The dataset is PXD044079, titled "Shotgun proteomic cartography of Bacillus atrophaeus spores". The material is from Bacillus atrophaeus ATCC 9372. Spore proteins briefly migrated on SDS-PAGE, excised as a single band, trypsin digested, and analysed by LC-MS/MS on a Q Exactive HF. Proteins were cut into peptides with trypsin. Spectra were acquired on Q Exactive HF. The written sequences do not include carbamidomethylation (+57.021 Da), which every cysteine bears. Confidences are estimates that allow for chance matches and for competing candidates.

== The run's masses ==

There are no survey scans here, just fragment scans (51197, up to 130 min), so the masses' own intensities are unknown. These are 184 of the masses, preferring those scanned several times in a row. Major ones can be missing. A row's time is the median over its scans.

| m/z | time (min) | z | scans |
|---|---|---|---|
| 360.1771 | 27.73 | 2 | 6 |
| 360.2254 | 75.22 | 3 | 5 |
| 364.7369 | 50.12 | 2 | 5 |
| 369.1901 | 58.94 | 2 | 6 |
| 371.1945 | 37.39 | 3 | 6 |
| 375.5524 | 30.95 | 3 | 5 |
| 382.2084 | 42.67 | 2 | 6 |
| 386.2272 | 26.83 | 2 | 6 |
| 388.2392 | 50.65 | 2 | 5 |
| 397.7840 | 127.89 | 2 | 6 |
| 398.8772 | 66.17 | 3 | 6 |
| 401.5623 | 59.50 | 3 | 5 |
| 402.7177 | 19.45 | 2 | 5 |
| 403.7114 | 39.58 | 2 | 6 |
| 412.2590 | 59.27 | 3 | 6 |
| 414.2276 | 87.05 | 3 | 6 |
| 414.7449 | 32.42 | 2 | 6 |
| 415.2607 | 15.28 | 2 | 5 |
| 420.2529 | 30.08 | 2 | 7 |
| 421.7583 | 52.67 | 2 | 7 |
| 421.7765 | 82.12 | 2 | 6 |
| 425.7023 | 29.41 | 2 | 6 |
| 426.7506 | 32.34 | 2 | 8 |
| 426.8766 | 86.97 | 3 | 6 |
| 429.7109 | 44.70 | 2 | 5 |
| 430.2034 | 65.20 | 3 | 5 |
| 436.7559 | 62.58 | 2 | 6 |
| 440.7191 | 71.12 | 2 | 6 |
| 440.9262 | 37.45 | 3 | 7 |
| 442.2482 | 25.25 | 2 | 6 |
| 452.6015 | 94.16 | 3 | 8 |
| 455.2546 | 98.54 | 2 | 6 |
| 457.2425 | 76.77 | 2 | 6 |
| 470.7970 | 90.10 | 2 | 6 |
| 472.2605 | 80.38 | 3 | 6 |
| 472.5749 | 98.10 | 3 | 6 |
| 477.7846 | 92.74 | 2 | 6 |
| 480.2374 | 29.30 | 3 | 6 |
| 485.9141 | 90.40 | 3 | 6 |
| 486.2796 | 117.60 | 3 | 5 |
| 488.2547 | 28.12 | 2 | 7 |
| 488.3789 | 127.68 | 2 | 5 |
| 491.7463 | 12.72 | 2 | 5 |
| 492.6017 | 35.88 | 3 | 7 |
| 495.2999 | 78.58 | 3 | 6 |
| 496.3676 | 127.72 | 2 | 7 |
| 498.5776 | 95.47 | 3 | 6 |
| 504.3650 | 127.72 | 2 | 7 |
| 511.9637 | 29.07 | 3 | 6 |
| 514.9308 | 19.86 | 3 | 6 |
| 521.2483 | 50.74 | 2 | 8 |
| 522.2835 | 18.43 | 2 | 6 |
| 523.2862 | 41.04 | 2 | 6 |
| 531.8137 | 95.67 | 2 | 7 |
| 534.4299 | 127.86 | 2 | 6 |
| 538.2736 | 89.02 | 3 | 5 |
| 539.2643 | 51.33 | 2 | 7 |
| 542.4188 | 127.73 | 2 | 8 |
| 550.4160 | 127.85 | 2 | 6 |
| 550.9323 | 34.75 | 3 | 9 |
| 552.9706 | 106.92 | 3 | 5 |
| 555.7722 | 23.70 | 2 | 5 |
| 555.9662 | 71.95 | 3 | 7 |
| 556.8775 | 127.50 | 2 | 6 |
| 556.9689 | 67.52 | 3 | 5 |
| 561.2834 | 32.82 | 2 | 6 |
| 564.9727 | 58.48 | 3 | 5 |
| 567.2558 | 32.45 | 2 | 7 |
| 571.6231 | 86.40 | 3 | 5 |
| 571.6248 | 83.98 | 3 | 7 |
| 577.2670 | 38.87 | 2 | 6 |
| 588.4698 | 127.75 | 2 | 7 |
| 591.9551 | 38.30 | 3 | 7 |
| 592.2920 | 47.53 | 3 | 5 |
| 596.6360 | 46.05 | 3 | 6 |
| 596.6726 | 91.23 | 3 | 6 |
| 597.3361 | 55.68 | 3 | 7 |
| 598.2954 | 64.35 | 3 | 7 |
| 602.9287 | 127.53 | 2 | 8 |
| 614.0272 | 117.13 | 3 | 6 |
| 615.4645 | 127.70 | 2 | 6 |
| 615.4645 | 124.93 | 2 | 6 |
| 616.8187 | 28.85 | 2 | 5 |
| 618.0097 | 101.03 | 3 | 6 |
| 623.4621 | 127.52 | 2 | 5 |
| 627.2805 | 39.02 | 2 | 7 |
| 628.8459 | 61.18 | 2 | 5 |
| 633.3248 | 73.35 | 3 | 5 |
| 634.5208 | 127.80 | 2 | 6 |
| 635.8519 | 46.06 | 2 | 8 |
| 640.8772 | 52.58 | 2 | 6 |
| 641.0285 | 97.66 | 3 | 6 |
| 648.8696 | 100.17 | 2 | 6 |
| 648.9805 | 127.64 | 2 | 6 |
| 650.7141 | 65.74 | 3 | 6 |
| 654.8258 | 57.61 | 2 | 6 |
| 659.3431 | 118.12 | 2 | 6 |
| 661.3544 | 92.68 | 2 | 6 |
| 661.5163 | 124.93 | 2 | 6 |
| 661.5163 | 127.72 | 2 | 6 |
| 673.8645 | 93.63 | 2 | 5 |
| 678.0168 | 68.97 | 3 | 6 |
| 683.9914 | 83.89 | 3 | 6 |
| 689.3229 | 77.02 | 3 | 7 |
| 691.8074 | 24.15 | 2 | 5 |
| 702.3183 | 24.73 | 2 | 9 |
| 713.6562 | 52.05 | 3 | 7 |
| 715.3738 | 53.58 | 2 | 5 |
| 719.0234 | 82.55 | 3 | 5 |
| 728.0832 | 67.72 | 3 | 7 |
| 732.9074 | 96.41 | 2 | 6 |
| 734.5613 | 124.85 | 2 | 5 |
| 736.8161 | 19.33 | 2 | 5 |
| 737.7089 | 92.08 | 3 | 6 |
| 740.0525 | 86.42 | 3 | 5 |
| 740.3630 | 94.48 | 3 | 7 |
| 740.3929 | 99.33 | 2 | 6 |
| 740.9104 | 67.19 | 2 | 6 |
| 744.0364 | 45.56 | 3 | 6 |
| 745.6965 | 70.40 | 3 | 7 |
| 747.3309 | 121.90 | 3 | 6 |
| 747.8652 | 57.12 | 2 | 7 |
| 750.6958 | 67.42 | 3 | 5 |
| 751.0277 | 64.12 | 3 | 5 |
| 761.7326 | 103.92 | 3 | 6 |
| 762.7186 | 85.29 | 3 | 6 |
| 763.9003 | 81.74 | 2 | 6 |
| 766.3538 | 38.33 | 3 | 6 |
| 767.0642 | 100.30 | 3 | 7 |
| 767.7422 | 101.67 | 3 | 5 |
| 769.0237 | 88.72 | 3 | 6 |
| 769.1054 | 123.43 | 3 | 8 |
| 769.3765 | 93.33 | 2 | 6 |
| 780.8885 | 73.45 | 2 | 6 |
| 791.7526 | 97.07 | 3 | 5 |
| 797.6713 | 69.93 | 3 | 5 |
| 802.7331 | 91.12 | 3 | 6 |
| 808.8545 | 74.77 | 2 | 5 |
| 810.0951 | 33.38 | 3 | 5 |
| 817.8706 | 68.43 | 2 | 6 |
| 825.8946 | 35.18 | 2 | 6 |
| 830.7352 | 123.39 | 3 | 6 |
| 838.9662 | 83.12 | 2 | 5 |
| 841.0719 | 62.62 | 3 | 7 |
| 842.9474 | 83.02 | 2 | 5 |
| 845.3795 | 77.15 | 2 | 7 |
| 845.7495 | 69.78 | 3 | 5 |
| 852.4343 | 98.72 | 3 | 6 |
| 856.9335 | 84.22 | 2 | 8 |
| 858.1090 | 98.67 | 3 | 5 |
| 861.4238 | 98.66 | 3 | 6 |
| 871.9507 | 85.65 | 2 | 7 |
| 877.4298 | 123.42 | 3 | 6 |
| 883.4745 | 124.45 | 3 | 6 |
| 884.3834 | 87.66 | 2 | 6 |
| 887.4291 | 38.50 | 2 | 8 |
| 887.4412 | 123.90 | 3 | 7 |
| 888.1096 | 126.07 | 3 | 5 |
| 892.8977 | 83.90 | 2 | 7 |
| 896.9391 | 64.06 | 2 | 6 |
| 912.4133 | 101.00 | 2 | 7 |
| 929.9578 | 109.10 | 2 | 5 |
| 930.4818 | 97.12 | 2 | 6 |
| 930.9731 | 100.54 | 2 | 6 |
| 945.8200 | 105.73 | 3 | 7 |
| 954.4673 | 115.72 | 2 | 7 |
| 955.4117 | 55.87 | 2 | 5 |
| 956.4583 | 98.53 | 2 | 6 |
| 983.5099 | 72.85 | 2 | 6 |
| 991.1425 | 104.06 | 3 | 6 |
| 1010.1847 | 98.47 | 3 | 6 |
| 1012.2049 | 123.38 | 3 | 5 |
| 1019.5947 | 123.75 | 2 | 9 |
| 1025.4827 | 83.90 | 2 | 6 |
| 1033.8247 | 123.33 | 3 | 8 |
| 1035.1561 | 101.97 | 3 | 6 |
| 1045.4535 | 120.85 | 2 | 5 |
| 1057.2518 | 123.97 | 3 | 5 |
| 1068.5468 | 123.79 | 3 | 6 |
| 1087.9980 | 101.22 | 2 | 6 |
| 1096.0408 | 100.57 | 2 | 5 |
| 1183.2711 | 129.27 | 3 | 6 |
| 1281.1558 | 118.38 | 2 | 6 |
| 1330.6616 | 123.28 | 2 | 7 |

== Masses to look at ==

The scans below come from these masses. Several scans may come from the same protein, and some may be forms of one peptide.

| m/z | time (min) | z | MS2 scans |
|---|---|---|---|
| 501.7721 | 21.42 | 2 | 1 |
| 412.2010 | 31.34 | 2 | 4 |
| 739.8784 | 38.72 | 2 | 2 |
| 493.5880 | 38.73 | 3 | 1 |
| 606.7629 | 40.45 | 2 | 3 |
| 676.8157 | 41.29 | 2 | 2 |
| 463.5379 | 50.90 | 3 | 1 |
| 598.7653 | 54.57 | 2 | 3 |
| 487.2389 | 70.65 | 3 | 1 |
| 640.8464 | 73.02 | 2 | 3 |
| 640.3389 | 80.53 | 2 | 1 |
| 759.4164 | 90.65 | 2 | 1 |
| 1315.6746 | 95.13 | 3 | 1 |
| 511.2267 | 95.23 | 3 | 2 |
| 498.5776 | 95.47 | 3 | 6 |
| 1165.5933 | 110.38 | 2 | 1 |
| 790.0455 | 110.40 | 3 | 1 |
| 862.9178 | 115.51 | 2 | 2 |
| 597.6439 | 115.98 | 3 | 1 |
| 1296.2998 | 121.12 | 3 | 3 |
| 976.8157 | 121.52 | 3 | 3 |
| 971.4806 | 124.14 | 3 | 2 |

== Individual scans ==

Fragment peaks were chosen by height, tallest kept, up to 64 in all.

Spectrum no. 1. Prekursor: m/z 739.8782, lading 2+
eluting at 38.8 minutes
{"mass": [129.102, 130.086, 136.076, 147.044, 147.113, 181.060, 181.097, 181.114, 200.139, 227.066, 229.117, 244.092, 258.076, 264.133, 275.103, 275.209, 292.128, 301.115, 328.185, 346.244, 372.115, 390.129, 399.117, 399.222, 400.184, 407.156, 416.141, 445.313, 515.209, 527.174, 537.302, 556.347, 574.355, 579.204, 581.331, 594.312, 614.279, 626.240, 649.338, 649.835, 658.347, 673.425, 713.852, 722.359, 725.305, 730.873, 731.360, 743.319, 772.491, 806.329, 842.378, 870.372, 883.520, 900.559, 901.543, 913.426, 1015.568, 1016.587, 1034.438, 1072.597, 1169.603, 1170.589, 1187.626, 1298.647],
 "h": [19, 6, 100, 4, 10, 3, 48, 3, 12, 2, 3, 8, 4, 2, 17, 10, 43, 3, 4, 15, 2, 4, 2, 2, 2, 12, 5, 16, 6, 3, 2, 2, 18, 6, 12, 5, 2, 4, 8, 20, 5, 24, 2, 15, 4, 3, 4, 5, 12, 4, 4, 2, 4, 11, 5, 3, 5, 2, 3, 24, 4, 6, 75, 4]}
Best hit: YQDGDQVVEVAKK
Probability: 99%
From: Deacylase (BATR1942_10265, A0ABM5LYL4)
Peak labels: 147.113 = y1, 275.209 = y2, 346.244 = y3, 445.313 = y4, 574.355 = y5, 673.425 = y6, 772.491 = y7, 900.559 = y8, 1015.568 = y9, 1072.597 = y10, 1187.626 = y11, 594.312 = y11²⁺, 658.347 = y12²⁺, 292.128 = b2, 407.156 = b3, 579.204 = b5, 806.329 = b7, 1034.438 = b9, 129.102 = y1-H2O, 130.086 = y1-NH3, 556.347 = y5-H2O, 883.520 = y8-NH3, 1170.589 = y11-NH3, 1298.647 = y12-NH3, 649.338 = y12-H2O²⁺, 649.835 = y12-NH3²⁺, 275.103 = b2-NH3, 390.129 = b3-NH3, 264.133 = a2, 730.873 = parent-H2O²⁺, 731.360 = parent-NH3²⁺, 200.139 = AK internal, 229.117 = VE internal, 244.092 = QD internal, 301.115 = QDG internal, 328.185 = VVE internal, 399.222 = VEVA internal, 400.184 = GDQV internal, 416.141 = QDGD internal, 136.076 = Y immonium

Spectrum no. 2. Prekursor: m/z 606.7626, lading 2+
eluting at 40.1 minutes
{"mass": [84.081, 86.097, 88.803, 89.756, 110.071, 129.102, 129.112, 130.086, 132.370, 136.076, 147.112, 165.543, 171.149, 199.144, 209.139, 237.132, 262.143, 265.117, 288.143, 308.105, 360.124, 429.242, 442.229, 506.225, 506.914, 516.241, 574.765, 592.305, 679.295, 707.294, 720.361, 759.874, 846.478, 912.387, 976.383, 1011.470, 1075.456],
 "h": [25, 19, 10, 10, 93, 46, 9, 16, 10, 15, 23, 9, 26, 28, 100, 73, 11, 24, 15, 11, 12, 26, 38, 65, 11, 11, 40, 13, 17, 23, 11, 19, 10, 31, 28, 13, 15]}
Best hit: HVCFYPM(ox)DK
Probability: 99%
From: Coproheme decarboxylase (chdC, A0ABN3ZEB8)
Peak labels: 147.112 = y1, 262.143 = y2, 506.225 = y4, 976.383 = y7, 1075.456 = y8, 237.132 = b2, 707.294 = b5, 129.102 = y1-H2O, 130.086 = y1-NH3, 442.229 = y4-CH4SO, 912.387 = y7-CH4SO, 209.139 = a2, 679.295 = a5, 308.105 = CF internal, 360.124 = PM(ox)D internal, 84.081 = K-NH3 immonium, 110.071 = H immonium, 136.076 = Y immonium

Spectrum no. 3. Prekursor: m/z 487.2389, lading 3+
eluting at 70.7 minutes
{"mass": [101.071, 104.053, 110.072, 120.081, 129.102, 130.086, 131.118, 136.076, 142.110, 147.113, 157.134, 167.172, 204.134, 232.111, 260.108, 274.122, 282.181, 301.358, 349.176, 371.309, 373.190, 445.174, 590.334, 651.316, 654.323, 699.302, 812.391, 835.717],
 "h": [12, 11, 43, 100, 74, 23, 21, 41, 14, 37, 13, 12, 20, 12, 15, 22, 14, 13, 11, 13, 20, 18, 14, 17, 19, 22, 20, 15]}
Best hit: LCVFQLGNDEHK
Probability: 90%
From: Bacitracin synthetase 1 (BATR1942_19605, A0ABN3ZM13)
Peak labels: 147.113 = y1, 699.302 = y6, 812.391 = y7, 274.122 = b2, 373.190 = b3, 129.102 = y1-H2O, 130.086 = y1-NH3, 232.111 = CV-CO internal, 260.108 = CV internal, 101.071 = Q immonium, 110.072 = H immonium, 120.081 = F immonium

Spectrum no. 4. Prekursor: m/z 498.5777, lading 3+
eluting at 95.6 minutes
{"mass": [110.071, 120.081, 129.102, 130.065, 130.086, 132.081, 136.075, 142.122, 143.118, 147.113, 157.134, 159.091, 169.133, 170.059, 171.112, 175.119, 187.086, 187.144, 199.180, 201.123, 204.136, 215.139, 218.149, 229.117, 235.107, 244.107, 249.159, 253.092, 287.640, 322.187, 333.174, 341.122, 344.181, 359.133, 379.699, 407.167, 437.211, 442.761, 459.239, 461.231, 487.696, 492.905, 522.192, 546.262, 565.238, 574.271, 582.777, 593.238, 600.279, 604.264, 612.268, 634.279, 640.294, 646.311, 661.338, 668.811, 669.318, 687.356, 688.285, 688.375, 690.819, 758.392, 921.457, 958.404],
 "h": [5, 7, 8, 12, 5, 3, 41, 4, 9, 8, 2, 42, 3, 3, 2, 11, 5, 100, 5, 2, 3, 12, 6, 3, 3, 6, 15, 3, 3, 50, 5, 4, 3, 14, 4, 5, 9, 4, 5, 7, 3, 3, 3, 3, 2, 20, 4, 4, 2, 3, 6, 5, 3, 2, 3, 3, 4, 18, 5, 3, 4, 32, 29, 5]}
Best hit: TLDGWYALHDFR
Probability: 99%
From: Coproheme decarboxylase (chdC, A0ABN3ZEB8)
Peak labels: 175.119 = y1, 322.187 = y2, 437.211 = y3, 574.271 = y4, 287.640 = y4²⁺, 687.356 = y5, 344.181 = y5²⁺, 758.392 = y6, 379.699 = y6²⁺, 921.457 = y7, 461.231 = y7²⁺, 582.777 = y9²⁺, 640.294 = y10²⁺, 215.139 = b2, 187.144 = a2, 492.905 = parent-NH3³⁺, 201.123 = LD-CO internal, 229.117 = LD internal, 235.107 = YA internal, 244.107 = GW internal, 253.092 = HD internal, 359.133 = DGW internal, 407.167 = GWY internal, 110.071 = H immonium, 120.081 = F immonium, 136.075 = Y immonium, 159.091 = W immonium

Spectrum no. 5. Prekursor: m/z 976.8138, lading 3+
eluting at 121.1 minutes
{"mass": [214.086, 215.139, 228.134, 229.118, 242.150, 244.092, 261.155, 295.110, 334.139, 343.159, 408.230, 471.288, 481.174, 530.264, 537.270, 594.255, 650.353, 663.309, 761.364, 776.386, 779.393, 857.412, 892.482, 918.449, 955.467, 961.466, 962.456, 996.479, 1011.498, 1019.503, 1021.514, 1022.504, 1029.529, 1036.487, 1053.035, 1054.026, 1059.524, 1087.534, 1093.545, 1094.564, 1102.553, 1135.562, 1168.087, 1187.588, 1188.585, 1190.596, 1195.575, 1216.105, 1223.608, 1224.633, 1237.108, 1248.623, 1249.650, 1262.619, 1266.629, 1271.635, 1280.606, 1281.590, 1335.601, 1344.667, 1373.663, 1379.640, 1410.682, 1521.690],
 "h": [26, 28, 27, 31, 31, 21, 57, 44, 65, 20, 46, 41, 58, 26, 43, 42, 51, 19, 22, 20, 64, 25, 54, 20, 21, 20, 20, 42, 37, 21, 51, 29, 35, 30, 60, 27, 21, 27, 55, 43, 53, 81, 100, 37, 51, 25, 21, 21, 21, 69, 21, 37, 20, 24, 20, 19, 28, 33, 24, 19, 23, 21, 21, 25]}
Best hit: ADFM(ox)LMVLRPTMEELNEIELEFNK
Probability: 99%
From: Coproheme decarboxylase (chdC, A0ABN3ZEB8)
Peak labels: 261.155 = y2, 408.230 = y3, 537.270 = y4, 650.353 = y5, 779.393 = y6, 892.482 = y7, 1021.514 = y8, 1135.562 = y9, 1248.623 = y10, 918.449 = y15²⁺, 996.479 = y16²⁺, 1053.035 = y17²⁺, 1102.553 = y18²⁺, 1168.087 = y19²⁺, 1224.633 = y20²⁺, 334.139 = b3, 481.174 = b4, 594.255 = b5, 1093.545 = b9, 1190.596 = b10, 776.386 = b13²⁺, 1216.105 = y20-NH3²⁺, 530.264 = b5-CH4SO, 1187.588 = b20-H2O²⁺, 228.134 = LN internal, 244.092 = NE internal, 295.110 = FM(ox) internal

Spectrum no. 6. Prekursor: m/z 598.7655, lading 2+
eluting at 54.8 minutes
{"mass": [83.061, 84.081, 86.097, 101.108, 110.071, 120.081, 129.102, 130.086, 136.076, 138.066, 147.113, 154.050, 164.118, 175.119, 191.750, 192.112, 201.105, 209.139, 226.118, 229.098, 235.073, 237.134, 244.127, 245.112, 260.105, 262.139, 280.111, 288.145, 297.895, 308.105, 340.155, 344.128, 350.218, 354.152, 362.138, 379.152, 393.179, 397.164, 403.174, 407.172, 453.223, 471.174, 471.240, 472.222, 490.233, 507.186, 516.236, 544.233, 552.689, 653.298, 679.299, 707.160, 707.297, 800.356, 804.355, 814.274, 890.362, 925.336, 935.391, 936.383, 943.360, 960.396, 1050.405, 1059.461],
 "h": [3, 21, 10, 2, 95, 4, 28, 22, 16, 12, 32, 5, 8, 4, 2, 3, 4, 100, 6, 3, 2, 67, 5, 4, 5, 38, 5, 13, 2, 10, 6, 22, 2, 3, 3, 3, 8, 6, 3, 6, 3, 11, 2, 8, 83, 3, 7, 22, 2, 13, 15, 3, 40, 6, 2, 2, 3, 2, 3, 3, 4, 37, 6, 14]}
Compared with scan 2, this peptide measures about 15.99 Da lighter. Recurring here: that scan's b2, b5, y1 and y2. Moved by the same mass: that scan's y4 to 490.233, y7 to 960.396, y8 to 1059.461.
Best hit: HVCFYPMDK
Probability: 99%
From: Coproheme decarboxylase (chdC, A0ABN3ZEB8)
Peak labels: 147.113 = y1, 262.139 = y2, 393.179 = y3, 490.233 = y4, 653.298 = y5, 800.356 = y6, 960.396 = y7, 1059.461 = y8, 237.134 = b2, 397.164 = b3, 544.233 = b4, 707.297 = b5, 354.152 = b5²⁺, 804.355 = b6, 935.391 = b7, 1050.405 = b8, 129.102 = y1-H2O, 130.086 = y1-NH3, 244.127 = y2-H2O, 245.112 = y2-NH3, 472.222 = y4-H2O, 943.360 = y7-NH3, 379.152 = b3-H2O, 209.139 = a2, 516.236 = a4, 679.299 = a5, 201.105 = PM-CO internal, 229.098 = PM internal, 260.105 = VC internal, 280.111 = CF-CO internal, 308.105 = CF internal, 344.128 = PMD internal, 407.172 = VCF internal, 84.081 = K-NH3 immonium, 101.108 = K immonium, 110.071 = H immonium, 120.081 = F immonium, 136.076 = Y immonium

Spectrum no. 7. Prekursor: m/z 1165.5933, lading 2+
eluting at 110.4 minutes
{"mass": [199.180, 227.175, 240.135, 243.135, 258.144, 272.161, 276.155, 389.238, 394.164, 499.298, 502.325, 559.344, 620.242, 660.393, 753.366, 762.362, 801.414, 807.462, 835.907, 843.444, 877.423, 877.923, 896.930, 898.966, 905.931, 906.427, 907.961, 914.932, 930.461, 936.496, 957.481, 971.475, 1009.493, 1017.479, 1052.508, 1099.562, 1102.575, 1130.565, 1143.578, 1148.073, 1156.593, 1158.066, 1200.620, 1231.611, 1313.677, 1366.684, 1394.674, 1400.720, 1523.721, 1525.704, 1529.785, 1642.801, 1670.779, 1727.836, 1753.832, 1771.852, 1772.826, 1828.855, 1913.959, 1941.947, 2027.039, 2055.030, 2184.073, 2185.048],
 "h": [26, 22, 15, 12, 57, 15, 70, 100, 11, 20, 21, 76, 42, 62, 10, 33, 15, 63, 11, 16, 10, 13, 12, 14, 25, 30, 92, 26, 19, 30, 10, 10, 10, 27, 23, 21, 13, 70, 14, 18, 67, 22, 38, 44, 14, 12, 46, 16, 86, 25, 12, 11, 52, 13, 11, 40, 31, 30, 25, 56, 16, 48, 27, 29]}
Best hit: LLSSDERESITYEFTGLLEK
Probability: 99%
From: Coproheme decarboxylase (chdC, A0ABN3ZEB8)
Peak labels: 276.155 = y2, 389.238 = y3, 502.325 = y4, 559.344 = y5, 660.393 = y6, 807.462 = y7, 936.496 = y8, 1099.562 = y9, 1200.620 = y10, 1313.677 = y11, 1400.720 = y12, 1529.785 = y13, 843.444 = y14²⁺, 907.961 = y15²⁺, 1052.508 = y18²⁺, 227.175 = b2, 801.414 = b7, 930.461 = b8, 1017.479 = b9, 1130.565 = b10, 1231.611 = b11, 1394.674 = b12, 1523.721 = b13, 762.362 = b13²⁺, 1670.779 = b14, 835.907 = b14²⁺, 1771.852 = b15, 1828.855 = b16, 914.932 = b16²⁺, 1941.947 = b17, 971.475 = b17²⁺, 2055.030 = b18, 2184.073 = b19, 258.144 = y2-H2O, 898.966 = y15-H2O²⁺, 753.366 = b13-H2O²⁺, 1753.832 = b15-H2O, 877.423 = b15-H2O²⁺, 877.923 = b15-NH3²⁺, 905.931 = b16-H2O²⁺, 906.427 = b16-NH3²⁺, 199.180 = a2, 1102.575 = a10, 1366.684 = a12, 1642.801 = a14, 2027.039 = a18, 1156.593 = parent-H2O²⁺, 243.135 = LE internal, 272.161 = TGL internal

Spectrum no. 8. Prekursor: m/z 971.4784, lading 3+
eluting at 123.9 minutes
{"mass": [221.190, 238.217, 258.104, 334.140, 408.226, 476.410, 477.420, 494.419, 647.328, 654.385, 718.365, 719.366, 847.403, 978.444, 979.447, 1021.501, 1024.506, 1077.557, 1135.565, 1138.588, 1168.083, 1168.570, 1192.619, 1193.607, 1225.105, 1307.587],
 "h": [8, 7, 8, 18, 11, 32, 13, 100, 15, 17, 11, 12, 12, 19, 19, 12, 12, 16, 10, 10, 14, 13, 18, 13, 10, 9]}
Against scan 5, the neutral mass is about 16.01 Da lighter. Shared peaks include that scan's b3, y3, y9 and y19²⁺. Moved by the same mass: that scan's b9 to 1077.557.
Best hit: ADFMLMVLRPTMEELNEIELEFNK
Probability: 90%
From: Coproheme decarboxylase (chdC, A0ABN3ZEB8)
Peak labels: 408.226 = y3, 1135.565 = y9, 1168.083 = y19²⁺, 334.140 = b3, 1077.557 = b9

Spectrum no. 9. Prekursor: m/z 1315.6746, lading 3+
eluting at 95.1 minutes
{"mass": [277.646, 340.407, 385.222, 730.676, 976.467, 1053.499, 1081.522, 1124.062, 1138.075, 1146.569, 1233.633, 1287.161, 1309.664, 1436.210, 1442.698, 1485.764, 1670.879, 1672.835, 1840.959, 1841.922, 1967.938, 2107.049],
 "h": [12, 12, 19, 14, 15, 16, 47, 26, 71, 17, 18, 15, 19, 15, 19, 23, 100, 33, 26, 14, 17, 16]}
Best hit: IGRPSELQTSGGGSDANVIAGHGIPTVNLAVGYEEIHTK
Probability: 60%
Not ruled out: something else (40%)
From: Deacylase (BATR1942_10265, A0ABM5LYL4), if the peptide is right
Peak labels: 385.222 = y3, 976.467 = y8, 1146.569 = y10, 1670.879 = y15, 1840.959 = y17, 1309.664 = y25²⁺, 1442.698 = b15, 1967.938 = b21, 1081.522 = b23²⁺, 1138.075 = b24²⁺

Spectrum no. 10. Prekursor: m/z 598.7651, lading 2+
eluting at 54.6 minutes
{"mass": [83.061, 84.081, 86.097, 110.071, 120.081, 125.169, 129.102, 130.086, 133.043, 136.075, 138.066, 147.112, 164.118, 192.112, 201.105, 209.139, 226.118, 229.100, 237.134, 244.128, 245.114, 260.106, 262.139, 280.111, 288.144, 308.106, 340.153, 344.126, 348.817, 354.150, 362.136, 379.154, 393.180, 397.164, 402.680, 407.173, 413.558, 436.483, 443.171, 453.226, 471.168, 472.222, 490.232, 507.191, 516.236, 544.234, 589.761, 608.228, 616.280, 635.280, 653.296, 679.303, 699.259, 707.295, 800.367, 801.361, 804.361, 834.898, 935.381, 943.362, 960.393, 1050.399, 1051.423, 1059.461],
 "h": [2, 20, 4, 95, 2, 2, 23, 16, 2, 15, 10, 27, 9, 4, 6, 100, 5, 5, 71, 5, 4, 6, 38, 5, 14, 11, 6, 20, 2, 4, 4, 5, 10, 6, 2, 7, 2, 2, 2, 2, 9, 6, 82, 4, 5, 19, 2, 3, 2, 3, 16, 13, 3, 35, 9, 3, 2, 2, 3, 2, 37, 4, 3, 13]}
The same precursor as scan 6 and at about the same time. Recurring here: scan 6's y1, y2, y3, y4, y5, y6, y7 and y8.
Best hit: HVCFYPMDK
Probability: 99%
From: Coproheme decarboxylase (chdC, A0ABN3ZEB8)
Peak labels: 147.112 = y1, 262.139 = y2, 393.180 = y3, 490.232 = y4, 653.296 = y5, 800.367 = y6, 960.393 = y7, 1059.461 = y8, 237.134 = b2, 397.164 = b3, 544.234 = b4, 707.295 = b5, 354.150 = b5²⁺, 402.680 = b6²⁺, 935.381 = b7, 129.102 = y1-H2O, 130.086 = y1-NH3, 244.128 = y2-H2O, 245.114 = y2-NH3, 472.222 = y4-H2O, 635.280 = y5-H2O, 943.362 = y7-NH3, 379.154 = b3-H2O, 209.139 = a2, 516.236 = a4, 679.303 = a5, 589.761 = parent-H2O²⁺, 201.105 = PM-CO internal, 229.100 = PM internal, 260.106 = VC internal, 280.111 = CF-CO internal, 308.106 = CF internal, 344.126 = PMD internal, 407.173 = VCF internal, 471.168 = CFY internal, 507.191 = YPMD internal, 84.081 = K-NH3 immonium, 110.071 = H immonium, 120.081 = F immonium, 133.043 = C(cam) immonium, 136.075 = Y immonium

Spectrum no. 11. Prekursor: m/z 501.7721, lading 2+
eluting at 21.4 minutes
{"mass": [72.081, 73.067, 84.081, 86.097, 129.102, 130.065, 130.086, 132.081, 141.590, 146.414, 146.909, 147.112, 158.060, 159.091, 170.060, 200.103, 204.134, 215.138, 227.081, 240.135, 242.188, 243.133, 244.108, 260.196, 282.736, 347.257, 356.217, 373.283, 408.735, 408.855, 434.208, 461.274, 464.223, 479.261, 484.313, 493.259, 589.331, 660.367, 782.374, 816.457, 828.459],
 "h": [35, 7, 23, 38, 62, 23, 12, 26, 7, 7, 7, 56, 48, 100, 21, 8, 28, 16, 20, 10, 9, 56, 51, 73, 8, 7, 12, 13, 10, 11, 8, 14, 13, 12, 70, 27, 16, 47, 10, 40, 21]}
Best hit: WGVAQKEGK
Probability: 99%
From: Coproheme decarboxylase (chdC, A0ABN3ZEB8)
Peak labels: 147.112 = y1, 204.134 = y2, 461.274 = y4, 589.331 = y5, 660.367 = y6, 816.457 = y8, 408.735 = y8²⁺, 244.108 = b2, 129.102 = y1-H2O, 130.086 = y1-NH3, 782.374 = b7-NH3, 493.259 = parent-NH3²⁺, 200.103 = AQ internal, 72.081 = V immonium, 84.081 = K-NH3 immonium, 159.091 = W immonium

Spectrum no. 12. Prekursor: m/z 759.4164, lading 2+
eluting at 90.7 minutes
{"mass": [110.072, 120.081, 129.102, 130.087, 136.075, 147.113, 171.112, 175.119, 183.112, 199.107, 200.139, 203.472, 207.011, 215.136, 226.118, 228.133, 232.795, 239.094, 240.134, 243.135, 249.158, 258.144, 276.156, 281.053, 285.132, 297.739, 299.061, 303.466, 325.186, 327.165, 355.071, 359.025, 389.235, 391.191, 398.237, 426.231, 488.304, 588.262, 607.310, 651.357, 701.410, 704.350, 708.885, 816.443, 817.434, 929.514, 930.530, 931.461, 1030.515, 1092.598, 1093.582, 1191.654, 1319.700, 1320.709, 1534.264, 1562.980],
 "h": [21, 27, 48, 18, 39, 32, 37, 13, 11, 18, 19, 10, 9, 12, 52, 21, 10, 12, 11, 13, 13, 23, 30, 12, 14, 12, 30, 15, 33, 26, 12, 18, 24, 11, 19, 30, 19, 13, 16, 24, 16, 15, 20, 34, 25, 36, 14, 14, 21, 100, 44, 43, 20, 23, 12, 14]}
Best hit: TPQVYLDNVVIEK
Probability: 99%
From: Bacitracin synthetase 1 (BATR1942_19605, A0ABN3ZM13)
Peak labels: 147.113 = y1, 276.156 = y2, 389.235 = y3, 488.304 = y4, 701.410 = y6, 816.443 = y7, 929.514 = y8, 1092.598 = y9, 1191.654 = y10, 1319.700 = y11, 708.885 = y12²⁺, 199.107 = b2, 327.165 = b3, 426.231 = b4, 931.461 = b8, 1030.515 = b9, 129.102 = y1-H2O, 130.087 = y1-NH3, 258.144 = y2-H2O, 651.357 = y11-H2O²⁺, 171.112 = a2, 398.237 = a4, 200.139 = QV-CO internal, 226.118 = PQ internal, 228.133 = QV internal, 325.186 = PQV internal, 136.075 = Y immonium, 1320.709 = y11+i

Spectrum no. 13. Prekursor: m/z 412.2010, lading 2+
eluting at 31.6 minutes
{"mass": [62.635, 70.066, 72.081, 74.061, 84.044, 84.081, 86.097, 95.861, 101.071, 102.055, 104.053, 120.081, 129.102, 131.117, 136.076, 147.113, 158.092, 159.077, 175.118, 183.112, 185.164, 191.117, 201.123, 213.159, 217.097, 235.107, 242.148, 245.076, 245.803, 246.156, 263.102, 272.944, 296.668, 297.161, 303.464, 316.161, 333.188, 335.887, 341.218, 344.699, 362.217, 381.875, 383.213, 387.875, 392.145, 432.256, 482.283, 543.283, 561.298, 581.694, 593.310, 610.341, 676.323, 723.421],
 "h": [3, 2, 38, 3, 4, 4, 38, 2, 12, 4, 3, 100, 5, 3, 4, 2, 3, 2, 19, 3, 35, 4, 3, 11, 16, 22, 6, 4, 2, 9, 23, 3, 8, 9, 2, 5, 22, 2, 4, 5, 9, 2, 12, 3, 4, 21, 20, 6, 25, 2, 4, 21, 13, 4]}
Best hit: FDEVSAR
Probability: 99%
From: Coproheme decarboxylase (chdC, A0ABN3ZEB8)
Peak labels: 175.118 = y1, 246.156 = y2, 333.188 = y3, 432.256 = y4, 561.298 = y5, 676.323 = y6, 263.102 = b2, 392.145 = b3, 158.092 = y1-NH3, 316.161 = y3-NH3, 543.283 = y5-H2O, 235.107 = a2, 159.077 = SA internal, 245.076 = DE internal, 72.081 = V immonium, 84.044 = E-H2O immonium, 102.055 = E immonium, 120.081 = F immonium

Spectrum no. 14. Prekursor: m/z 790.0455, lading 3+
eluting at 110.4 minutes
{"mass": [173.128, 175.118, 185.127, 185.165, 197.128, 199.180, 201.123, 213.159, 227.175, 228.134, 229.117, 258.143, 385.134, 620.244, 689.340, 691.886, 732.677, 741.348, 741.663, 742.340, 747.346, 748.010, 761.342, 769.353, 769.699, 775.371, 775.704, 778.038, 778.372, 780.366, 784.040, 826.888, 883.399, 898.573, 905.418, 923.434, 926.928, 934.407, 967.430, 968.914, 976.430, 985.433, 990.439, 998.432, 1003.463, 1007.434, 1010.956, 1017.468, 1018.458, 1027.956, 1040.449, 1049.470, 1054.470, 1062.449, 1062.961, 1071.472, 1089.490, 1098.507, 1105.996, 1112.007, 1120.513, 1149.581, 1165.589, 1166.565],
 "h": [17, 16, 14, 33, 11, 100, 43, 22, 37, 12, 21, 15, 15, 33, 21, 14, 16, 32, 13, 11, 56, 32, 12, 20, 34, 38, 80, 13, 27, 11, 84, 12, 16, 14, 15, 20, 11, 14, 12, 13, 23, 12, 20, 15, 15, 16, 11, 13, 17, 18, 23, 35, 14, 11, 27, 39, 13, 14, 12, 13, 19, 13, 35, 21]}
Best hit: LLSSDERESITYEFTGLLEK and a calcium ion in place of two protons (+37.947 Da), position not fixed by the fragments
Probability: 40%
Not ruled out: something else (60%)
From: Coproheme decarboxylase (chdC, A0ABN3ZEB8), if the peptide is right
Peak labels: 926.928 = y15²⁺, 1027.956 = y17²⁺, 1071.472 = y18²⁺, 227.175 = b2, 1017.468 = b9, 990.439 = b17²⁺, 258.143 = y2-H2O, 1062.961 = y18-NH3²⁺, 199.180 = a2, 784.040 = parent-H2O³⁺

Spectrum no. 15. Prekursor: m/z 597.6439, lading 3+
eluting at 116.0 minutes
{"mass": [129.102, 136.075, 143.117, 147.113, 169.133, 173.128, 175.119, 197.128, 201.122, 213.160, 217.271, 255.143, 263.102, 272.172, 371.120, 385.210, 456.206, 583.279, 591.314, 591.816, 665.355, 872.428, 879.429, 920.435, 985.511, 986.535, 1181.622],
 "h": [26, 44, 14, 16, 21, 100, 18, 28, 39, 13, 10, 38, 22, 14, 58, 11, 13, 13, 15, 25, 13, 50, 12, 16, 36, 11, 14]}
Best hit: SLFDFPVLGDMVHSVK
Probability: 90%
From: Bacitracin synthetase 1 (BATR1942_19605, A0ABN3ZM13)
Peak labels: 147.113 = y1, 872.428 = y8, 985.511 = y9, 1181.622 = y11, 591.314 = y11²⁺, 201.122 = b2, 129.102 = y1-H2O, 173.128 = a2, 385.210 = VLGD internal

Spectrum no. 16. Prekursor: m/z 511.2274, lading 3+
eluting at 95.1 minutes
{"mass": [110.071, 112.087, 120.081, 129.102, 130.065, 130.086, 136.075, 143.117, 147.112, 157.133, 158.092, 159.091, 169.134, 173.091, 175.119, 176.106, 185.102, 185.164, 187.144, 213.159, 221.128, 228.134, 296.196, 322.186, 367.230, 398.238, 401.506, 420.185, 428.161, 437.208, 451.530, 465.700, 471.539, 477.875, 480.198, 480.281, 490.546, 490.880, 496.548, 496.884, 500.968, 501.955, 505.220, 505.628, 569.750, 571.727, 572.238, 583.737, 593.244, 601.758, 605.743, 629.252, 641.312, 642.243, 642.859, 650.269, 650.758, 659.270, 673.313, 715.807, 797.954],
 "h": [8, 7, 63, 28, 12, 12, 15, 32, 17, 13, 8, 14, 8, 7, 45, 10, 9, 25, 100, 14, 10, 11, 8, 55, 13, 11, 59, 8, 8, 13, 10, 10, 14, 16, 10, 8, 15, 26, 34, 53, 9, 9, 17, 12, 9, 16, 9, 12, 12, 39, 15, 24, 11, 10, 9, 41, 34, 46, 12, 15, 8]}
Relative to scan 4, the neutral mass is about 37.95 Da heavier. The peaks in common include scan 4's y1 and y2. Moved by the same mass, divided by the ion's charge: scan 4's y7²⁺ to 480.198, y9²⁺ to 601.758, y10²⁺ to 659.270.
Best hit: TLDGWYALHDFR with a calcium ion in place of two protons (+37.947 Da) (unlocalised)
Probability: 90%
From: Coproheme decarboxylase (chdC, A0ABN3ZEB8)
Peak labels: 175.119 = y1, 322.186 = y2, 480.198 = y7²⁺, 601.758 = y9²⁺, 401.506 = y9³⁺, 659.270 = y10²⁺, 715.807 = y11²⁺, 605.743 = b10²⁺, 158.092 = y1-NH3, 593.244 = y9-NH3²⁺, 650.269 = y10-H2O²⁺, 650.758 = y10-NH3²⁺, 187.144 = a2, 505.220 = parent-H2O³⁺, 110.071 = H immonium, 112.087 = R-NH3 immonium, 120.081 = F immonium, 136.075 = Y immonium, 159.091 = W immonium

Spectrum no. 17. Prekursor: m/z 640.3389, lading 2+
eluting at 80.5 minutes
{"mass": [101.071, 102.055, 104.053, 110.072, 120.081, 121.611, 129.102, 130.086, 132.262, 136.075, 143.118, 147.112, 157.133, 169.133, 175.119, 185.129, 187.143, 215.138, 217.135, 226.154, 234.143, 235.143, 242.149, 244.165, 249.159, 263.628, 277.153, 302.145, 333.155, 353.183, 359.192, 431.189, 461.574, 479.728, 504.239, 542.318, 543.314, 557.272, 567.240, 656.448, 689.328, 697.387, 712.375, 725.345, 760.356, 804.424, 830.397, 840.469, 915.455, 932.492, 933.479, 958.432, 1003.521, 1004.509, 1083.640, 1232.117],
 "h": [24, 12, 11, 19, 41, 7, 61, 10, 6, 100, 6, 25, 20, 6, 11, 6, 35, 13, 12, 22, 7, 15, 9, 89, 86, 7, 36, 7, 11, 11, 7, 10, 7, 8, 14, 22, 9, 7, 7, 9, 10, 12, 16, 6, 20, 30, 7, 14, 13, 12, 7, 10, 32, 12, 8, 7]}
Best hit: LYAQGFQLDPK
Probability: 99%
From: Bacitracin synthetase 1 (BATR1942_19605, A0ABN3ZM13)
Peak labels: 147.112 = y1, 244.165 = y2, 359.192 = y3, 804.424 = y7, 1003.521 = y9, 277.153 = b2, 129.102 = y1-H2O, 130.086 = y1-NH3, 226.154 = y2-H2O, 915.455 = y8-NH3, 249.159 = a2, 242.149 = QL internal, 333.155 = QGF internal, 101.071 = Q immonium, 120.081 = F immonium, 136.075 = Y immonium

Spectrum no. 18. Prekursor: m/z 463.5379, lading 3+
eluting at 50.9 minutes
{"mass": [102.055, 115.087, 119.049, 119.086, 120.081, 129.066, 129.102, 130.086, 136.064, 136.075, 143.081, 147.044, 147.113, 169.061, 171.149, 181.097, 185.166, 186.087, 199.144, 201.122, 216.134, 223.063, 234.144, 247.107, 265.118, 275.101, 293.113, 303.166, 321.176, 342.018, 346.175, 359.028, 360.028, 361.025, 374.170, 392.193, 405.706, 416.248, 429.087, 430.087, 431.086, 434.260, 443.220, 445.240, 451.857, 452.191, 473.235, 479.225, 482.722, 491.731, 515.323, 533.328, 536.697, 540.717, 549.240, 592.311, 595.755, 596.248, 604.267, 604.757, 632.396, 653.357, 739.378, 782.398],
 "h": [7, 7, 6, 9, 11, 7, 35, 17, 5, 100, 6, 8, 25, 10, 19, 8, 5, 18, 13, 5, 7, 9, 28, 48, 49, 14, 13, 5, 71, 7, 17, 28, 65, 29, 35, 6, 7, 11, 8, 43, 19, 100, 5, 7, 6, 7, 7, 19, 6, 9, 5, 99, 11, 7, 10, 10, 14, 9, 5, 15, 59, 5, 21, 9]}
Best hit: YQDGDQVVEVAK plus a calcium ion in place of two protons (+37.947 Da), site not determined
Probability: 40%
Not ruled out: something else (60%)
From: Deacylase (BATR1942_10265, A0ABM5LYL4), if the peptide is right
Peak labels: 147.113 = y1, 405.706 = y7²⁺, 491.731 = y9²⁺, 549.240 = y10²⁺, 129.102 = y1-H2O, 130.086 = y1-NH3, 201.122 = y2-NH3, 482.722 = y9-H2O²⁺, 604.267 = y11-H2O²⁺, 604.757 = y11-NH3²⁺, 275.101 = b2-NH3, 136.075 = Y immonium

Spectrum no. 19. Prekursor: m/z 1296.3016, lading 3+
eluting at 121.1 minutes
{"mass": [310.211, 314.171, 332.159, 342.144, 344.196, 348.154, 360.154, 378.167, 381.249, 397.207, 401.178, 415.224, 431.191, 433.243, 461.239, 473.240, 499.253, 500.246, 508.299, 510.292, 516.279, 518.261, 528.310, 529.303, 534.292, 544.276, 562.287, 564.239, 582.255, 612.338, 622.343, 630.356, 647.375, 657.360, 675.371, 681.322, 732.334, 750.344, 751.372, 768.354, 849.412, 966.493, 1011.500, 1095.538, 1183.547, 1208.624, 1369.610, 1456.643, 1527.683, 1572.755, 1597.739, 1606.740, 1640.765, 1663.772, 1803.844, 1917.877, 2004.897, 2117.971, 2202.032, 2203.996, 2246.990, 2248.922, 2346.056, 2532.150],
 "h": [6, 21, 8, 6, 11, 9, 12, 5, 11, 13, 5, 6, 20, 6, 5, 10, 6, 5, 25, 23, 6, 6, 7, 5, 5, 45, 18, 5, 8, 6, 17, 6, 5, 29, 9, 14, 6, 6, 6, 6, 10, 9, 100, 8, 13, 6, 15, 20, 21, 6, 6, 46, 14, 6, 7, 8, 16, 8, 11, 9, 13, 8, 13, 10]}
Best hit: LAEFTIPAYSYVSVVELSNYLASGEGDPYENPHVR
Probability: 99%
From: Coproheme decarboxylase (chdC, A0ABN3ZEB8)
Peak labels: 508.299 = y4, 622.343 = y5, 1011.500 = y8, 1183.547 = y10, 1369.610 = y12, 1456.643 = y13, 1527.683 = y14, 1640.765 = y15, 1803.844 = y16, 1917.877 = y17, 2004.897 = y18, 2117.971 = y19, 314.171 = b3, 461.239 = b4, 562.287 = b5, 675.371 = b6, 1597.739 = y29-H2O²⁺, 544.276 = b5-H2O, 657.360 = b6-H2O, 433.243 = a4, 534.292 = a5, 647.375 = a6, 332.159 = PAY internal, 348.154 = AEF internal, 360.154 = EFT-H2O internal, 378.167 = EFT internal, 582.255 = PAYSY internal, 681.322 = PAYSYV internal

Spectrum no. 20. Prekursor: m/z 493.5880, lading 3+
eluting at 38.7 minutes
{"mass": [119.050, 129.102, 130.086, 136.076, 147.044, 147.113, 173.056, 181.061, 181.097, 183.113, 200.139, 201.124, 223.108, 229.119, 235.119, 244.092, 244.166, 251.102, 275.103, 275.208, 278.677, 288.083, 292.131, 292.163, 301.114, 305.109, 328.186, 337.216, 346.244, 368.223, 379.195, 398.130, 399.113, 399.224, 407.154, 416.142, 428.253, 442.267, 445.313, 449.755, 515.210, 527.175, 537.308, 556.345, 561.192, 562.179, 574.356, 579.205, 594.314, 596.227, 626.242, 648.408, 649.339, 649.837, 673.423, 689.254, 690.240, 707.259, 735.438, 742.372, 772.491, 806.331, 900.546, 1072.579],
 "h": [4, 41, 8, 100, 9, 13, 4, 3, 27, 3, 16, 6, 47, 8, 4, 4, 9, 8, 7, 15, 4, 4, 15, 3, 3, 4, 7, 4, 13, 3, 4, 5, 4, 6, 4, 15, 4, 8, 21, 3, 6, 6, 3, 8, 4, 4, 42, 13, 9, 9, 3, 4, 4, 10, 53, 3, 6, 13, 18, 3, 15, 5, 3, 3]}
Same neutral mass as scan 1, at another charge and at about the same time. The peaks in common include scan 1's y2, y3, y4, y5, y6, y7, y8 and y11²⁺.
Best hit: YQDGDQVVEVAKK
Probability: 99%
From: Deacylase (BATR1942_10265, A0ABM5LYL4)
Peak labels: 147.113 = y1, 275.208 = y2, 346.244 = y3, 445.313 = y4, 574.356 = y5, 673.423 = y6, 337.216 = y6²⁺, 772.491 = y7, 900.546 = y8, 594.314 = y11²⁺, 292.131 = b2, 407.154 = b3, 579.205 = b5, 707.259 = b6, 806.331 = b7, 129.102 = y1-H2O, 130.086 = y1-NH3, 556.345 = y5-H2O, 278.677 = y5-H2O²⁺, 442.267 = y8-NH3²⁺, 649.339 = y12-H2O²⁺, 649.837 = y12-NH3²⁺, 275.103 = b2-NH3, 561.192 = b5-H2O, 562.179 = b5-NH3, 689.254 = b6-H2O, 690.240 = b6-NH3, 173.056 = DG internal, 200.139 = AK internal, 201.124 = VE-CO internal, 229.119 = VE internal, 244.092 = QD internal, 288.083 = DGD internal, 301.114 = QDG internal, 328.186 = VVE internal, 399.224 = VEVA internal, 416.142 = QDGD internal, 428.253 = EVAK internal, 136.076 = Y immonium

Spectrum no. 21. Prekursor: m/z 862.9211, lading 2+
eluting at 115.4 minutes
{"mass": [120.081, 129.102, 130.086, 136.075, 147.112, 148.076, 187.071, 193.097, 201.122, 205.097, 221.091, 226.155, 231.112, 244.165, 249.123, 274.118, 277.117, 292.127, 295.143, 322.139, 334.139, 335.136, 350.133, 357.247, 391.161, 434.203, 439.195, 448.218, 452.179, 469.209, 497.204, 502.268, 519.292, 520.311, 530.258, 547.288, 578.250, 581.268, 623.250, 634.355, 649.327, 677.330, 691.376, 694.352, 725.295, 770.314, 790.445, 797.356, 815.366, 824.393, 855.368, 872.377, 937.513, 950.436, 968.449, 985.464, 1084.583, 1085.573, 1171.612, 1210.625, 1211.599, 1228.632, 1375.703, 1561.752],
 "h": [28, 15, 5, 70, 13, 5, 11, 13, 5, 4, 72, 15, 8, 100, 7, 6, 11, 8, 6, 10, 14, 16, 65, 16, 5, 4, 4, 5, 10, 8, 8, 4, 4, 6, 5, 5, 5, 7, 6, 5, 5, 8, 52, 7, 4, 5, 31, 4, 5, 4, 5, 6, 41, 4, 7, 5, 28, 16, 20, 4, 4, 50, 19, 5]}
Best hit: YGEFGSFFVGNYLPK
Probability: 99%
From: Coproheme decarboxylase (chdC, A0ABN3ZEB8)
Peak labels: 147.112 = y1, 244.165 = y2, 357.247 = y3, 520.311 = y4, 634.355 = y5, 691.376 = y6, 790.445 = y7, 937.513 = y8, 1084.583 = y9, 1171.612 = y10, 1228.632 = y11, 1375.703 = y12, 1561.752 = y14, 221.091 = b2, 350.133 = b3, 497.204 = b4, 129.102 = y1-H2O, 130.086 = y1-NH3, 226.155 = y2-H2O, 1210.625 = y11-H2O, 1211.599 = y11-NH3, 623.250 = b6-H2O, 770.314 = b7-H2O, 193.097 = a2, 322.139 = a3, 469.209 = a4, 187.071 = GE internal, 205.097 = FG internal, 249.123 = EF-CO internal, 274.118 = FGS-H2O internal, 277.117 = EF internal, 292.127 = FGS internal, 295.143 = FF internal, 334.139 = GEF internal, 335.136 = GNY internal, 391.161 = GEFG internal, 434.203 = VGNY internal, 439.195 = FGSF internal, 448.218 = GNYL internal, 120.081 = F immonium, 136.075 = Y immonium

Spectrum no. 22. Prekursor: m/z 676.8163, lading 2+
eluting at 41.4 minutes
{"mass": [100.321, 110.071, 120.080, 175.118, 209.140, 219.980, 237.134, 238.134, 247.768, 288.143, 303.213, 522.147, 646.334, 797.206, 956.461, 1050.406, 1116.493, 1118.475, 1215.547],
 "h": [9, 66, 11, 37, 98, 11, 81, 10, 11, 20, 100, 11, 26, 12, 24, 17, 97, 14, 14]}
Compared with scan 6, the neutral mass is about 156.10 Da heavier. The peaks in common include scan 6's b2 and b8. Shifted by that mass: scan 6's y1 to 303.213 (y2 here), y4 to 646.334 (y5 here), y6 to 956.461 (y7 here), y7 to 1116.493 (y8 here), y8 to 1215.547 (y9 here).
Best hit: HVCFYPMDKR
Probability: 99%
From: Coproheme decarboxylase (chdC, A0ABN3ZEB8)
Peak labels: 175.118 = y1, 303.213 = y2, 646.334 = y5, 956.461 = y7, 1116.493 = y8, 1215.547 = y9, 237.134 = b2, 1050.406 = b8, 209.140 = a2, 110.071 = H immonium, 120.080 = F immonium

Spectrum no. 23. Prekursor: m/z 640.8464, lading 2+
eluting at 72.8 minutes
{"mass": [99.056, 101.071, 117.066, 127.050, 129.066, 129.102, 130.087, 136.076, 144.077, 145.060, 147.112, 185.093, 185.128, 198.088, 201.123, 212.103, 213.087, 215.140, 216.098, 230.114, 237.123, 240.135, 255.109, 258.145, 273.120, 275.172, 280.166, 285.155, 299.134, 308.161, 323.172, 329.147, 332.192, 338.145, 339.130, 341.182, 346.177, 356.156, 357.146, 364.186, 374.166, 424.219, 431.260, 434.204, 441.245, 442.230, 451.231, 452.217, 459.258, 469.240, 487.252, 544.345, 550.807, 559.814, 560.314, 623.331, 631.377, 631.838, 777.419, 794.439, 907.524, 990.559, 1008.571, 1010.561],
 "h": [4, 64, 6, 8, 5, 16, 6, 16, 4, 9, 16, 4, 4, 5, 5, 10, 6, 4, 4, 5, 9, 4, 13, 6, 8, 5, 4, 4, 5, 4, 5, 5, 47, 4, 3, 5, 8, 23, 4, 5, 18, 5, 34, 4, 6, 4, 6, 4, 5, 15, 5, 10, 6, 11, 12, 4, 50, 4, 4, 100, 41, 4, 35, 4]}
Best hit: GSQTLYSIVGQK
Probability: 99%
From: Coproheme decarboxylase (chdC, A0ABN3ZEB8)
Peak labels: 147.112 = y1, 275.172 = y2, 332.192 = y3, 431.260 = y4, 544.345 = y5, 631.377 = y6, 794.439 = y7, 907.524 = y8, 1008.571 = y9, 145.060 = b2, 273.120 = b3, 374.166 = b4, 487.252 = b5, 129.102 = y1-H2O, 130.087 = y1-NH3, 258.145 = y2-NH3, 777.419 = y7-NH3, 990.559 = y9-H2O, 559.814 = y10-H2O²⁺, 127.050 = b2-H2O, 255.109 = b3-H2O, 356.156 = b4-H2O, 469.240 = b5-H2O, 117.066 = a2, 459.258 = a5, 631.838 = parent-H2O²⁺, 198.088 = SQ-H2O internal, 201.123 = SI internal, 212.103 = QT-H2O internal, 215.140 = TL internal, 216.098 = SQ internal, 230.114 = QT internal, 285.155 = VGQ internal, 346.177 = LYS-H2O internal, 364.186 = LYS internal, 101.071 = Q immonium, 136.076 = Y immonium, 560.314 = y10-H2O²⁺+i

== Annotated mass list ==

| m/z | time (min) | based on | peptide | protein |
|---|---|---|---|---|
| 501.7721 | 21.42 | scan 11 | WGVAQKEGK | chdC |
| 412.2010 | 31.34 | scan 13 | FDEVSAR | chdC |
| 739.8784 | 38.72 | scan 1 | YQDGDQVVEVAKK | Deacylase (A0ABM5LYL4) |
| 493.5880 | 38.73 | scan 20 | YQDGDQVVEVAKK | Deacylase (A0ABM5LYL4) |
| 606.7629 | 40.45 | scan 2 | HVCFYPM(ox)DK | chdC |
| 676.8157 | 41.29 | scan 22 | HVCFYPMDKR | chdC |
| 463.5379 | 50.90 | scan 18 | YQDGDQVVEVAK + a calcium ion in place of two protons (+37.947 Da) (site open) (only a guess) | Deacylase (A0ABM5LYL4), if the peptide is right |
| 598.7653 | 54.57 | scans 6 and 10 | HVCFYPMDK | chdC |
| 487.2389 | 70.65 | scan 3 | LCVFQLGNDEHK | Bacitracin synthetase 1 (A0ABN3ZM13) |
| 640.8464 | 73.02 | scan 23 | GSQTLYSIVGQK | chdC |
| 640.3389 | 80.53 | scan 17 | LYAQGFQLDPK | Bacitracin synthetase 1 (A0ABN3ZM13) |
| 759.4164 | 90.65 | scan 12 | TPQVYLDNVVIEK | Bacitracin synthetase 1 (A0ABN3ZM13) |
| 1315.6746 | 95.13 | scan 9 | IGRPSELQTSGGGSDANVIAGHGIPTVNLAVGYEEIHTK (uncertain) | Deacylase (A0ABM5LYL4), if the peptide is right |
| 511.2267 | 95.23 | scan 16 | TLDGWYALHDFR and a calcium ion in place of two protons (+37.947 Da), position not fixed by the fragments | chdC |
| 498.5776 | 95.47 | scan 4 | TLDGWYALHDFR | chdC |
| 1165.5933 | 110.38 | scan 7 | LLSSDERESITYEFTGLLEK | chdC |
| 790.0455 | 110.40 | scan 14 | LLSSDERESITYEFTGLLEK with a calcium ion in place of two protons (+37.947 Da) (unlocalised) (only a guess) | chdC, if the peptide is right |
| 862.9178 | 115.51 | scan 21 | YGEFGSFFVGNYLPK | chdC |
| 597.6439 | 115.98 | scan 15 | SLFDFPVLGDMVHSVK | Bacitracin synthetase 1 (A0ABN3ZM13) |
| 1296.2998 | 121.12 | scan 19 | LAEFTIPAYSYVSVVELSNYLASGEGDPYENPHVR | chdC |
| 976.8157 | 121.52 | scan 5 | ADFM(ox)LMVLRPTMEELNEIELEFNK | chdC |
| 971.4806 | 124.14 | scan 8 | ADFMLMVLRPTMEELNEIELEFNK | chdC |

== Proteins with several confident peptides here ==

- Scans 2, 4, 5, 6, 7, 8, 10, 11, 13, 16, 19, 21, 22 and 23: 10 peptides of Coproheme decarboxylase (chdC, A0ABN3ZEB8). These scans cover residues 13-24, 33-97, 100-134, 146-155 and 224-245 of its 254 residues. Scan 14 may belong here too.
- Scans 3, 12, 15 and 17: 4 peptides of Bacitracin synthetase 1 (BATR1942_19605, A0ABN3ZM13). These scans cover residues 1220-1232, 1829-1855 and 2022-2033 of its 2336 residues.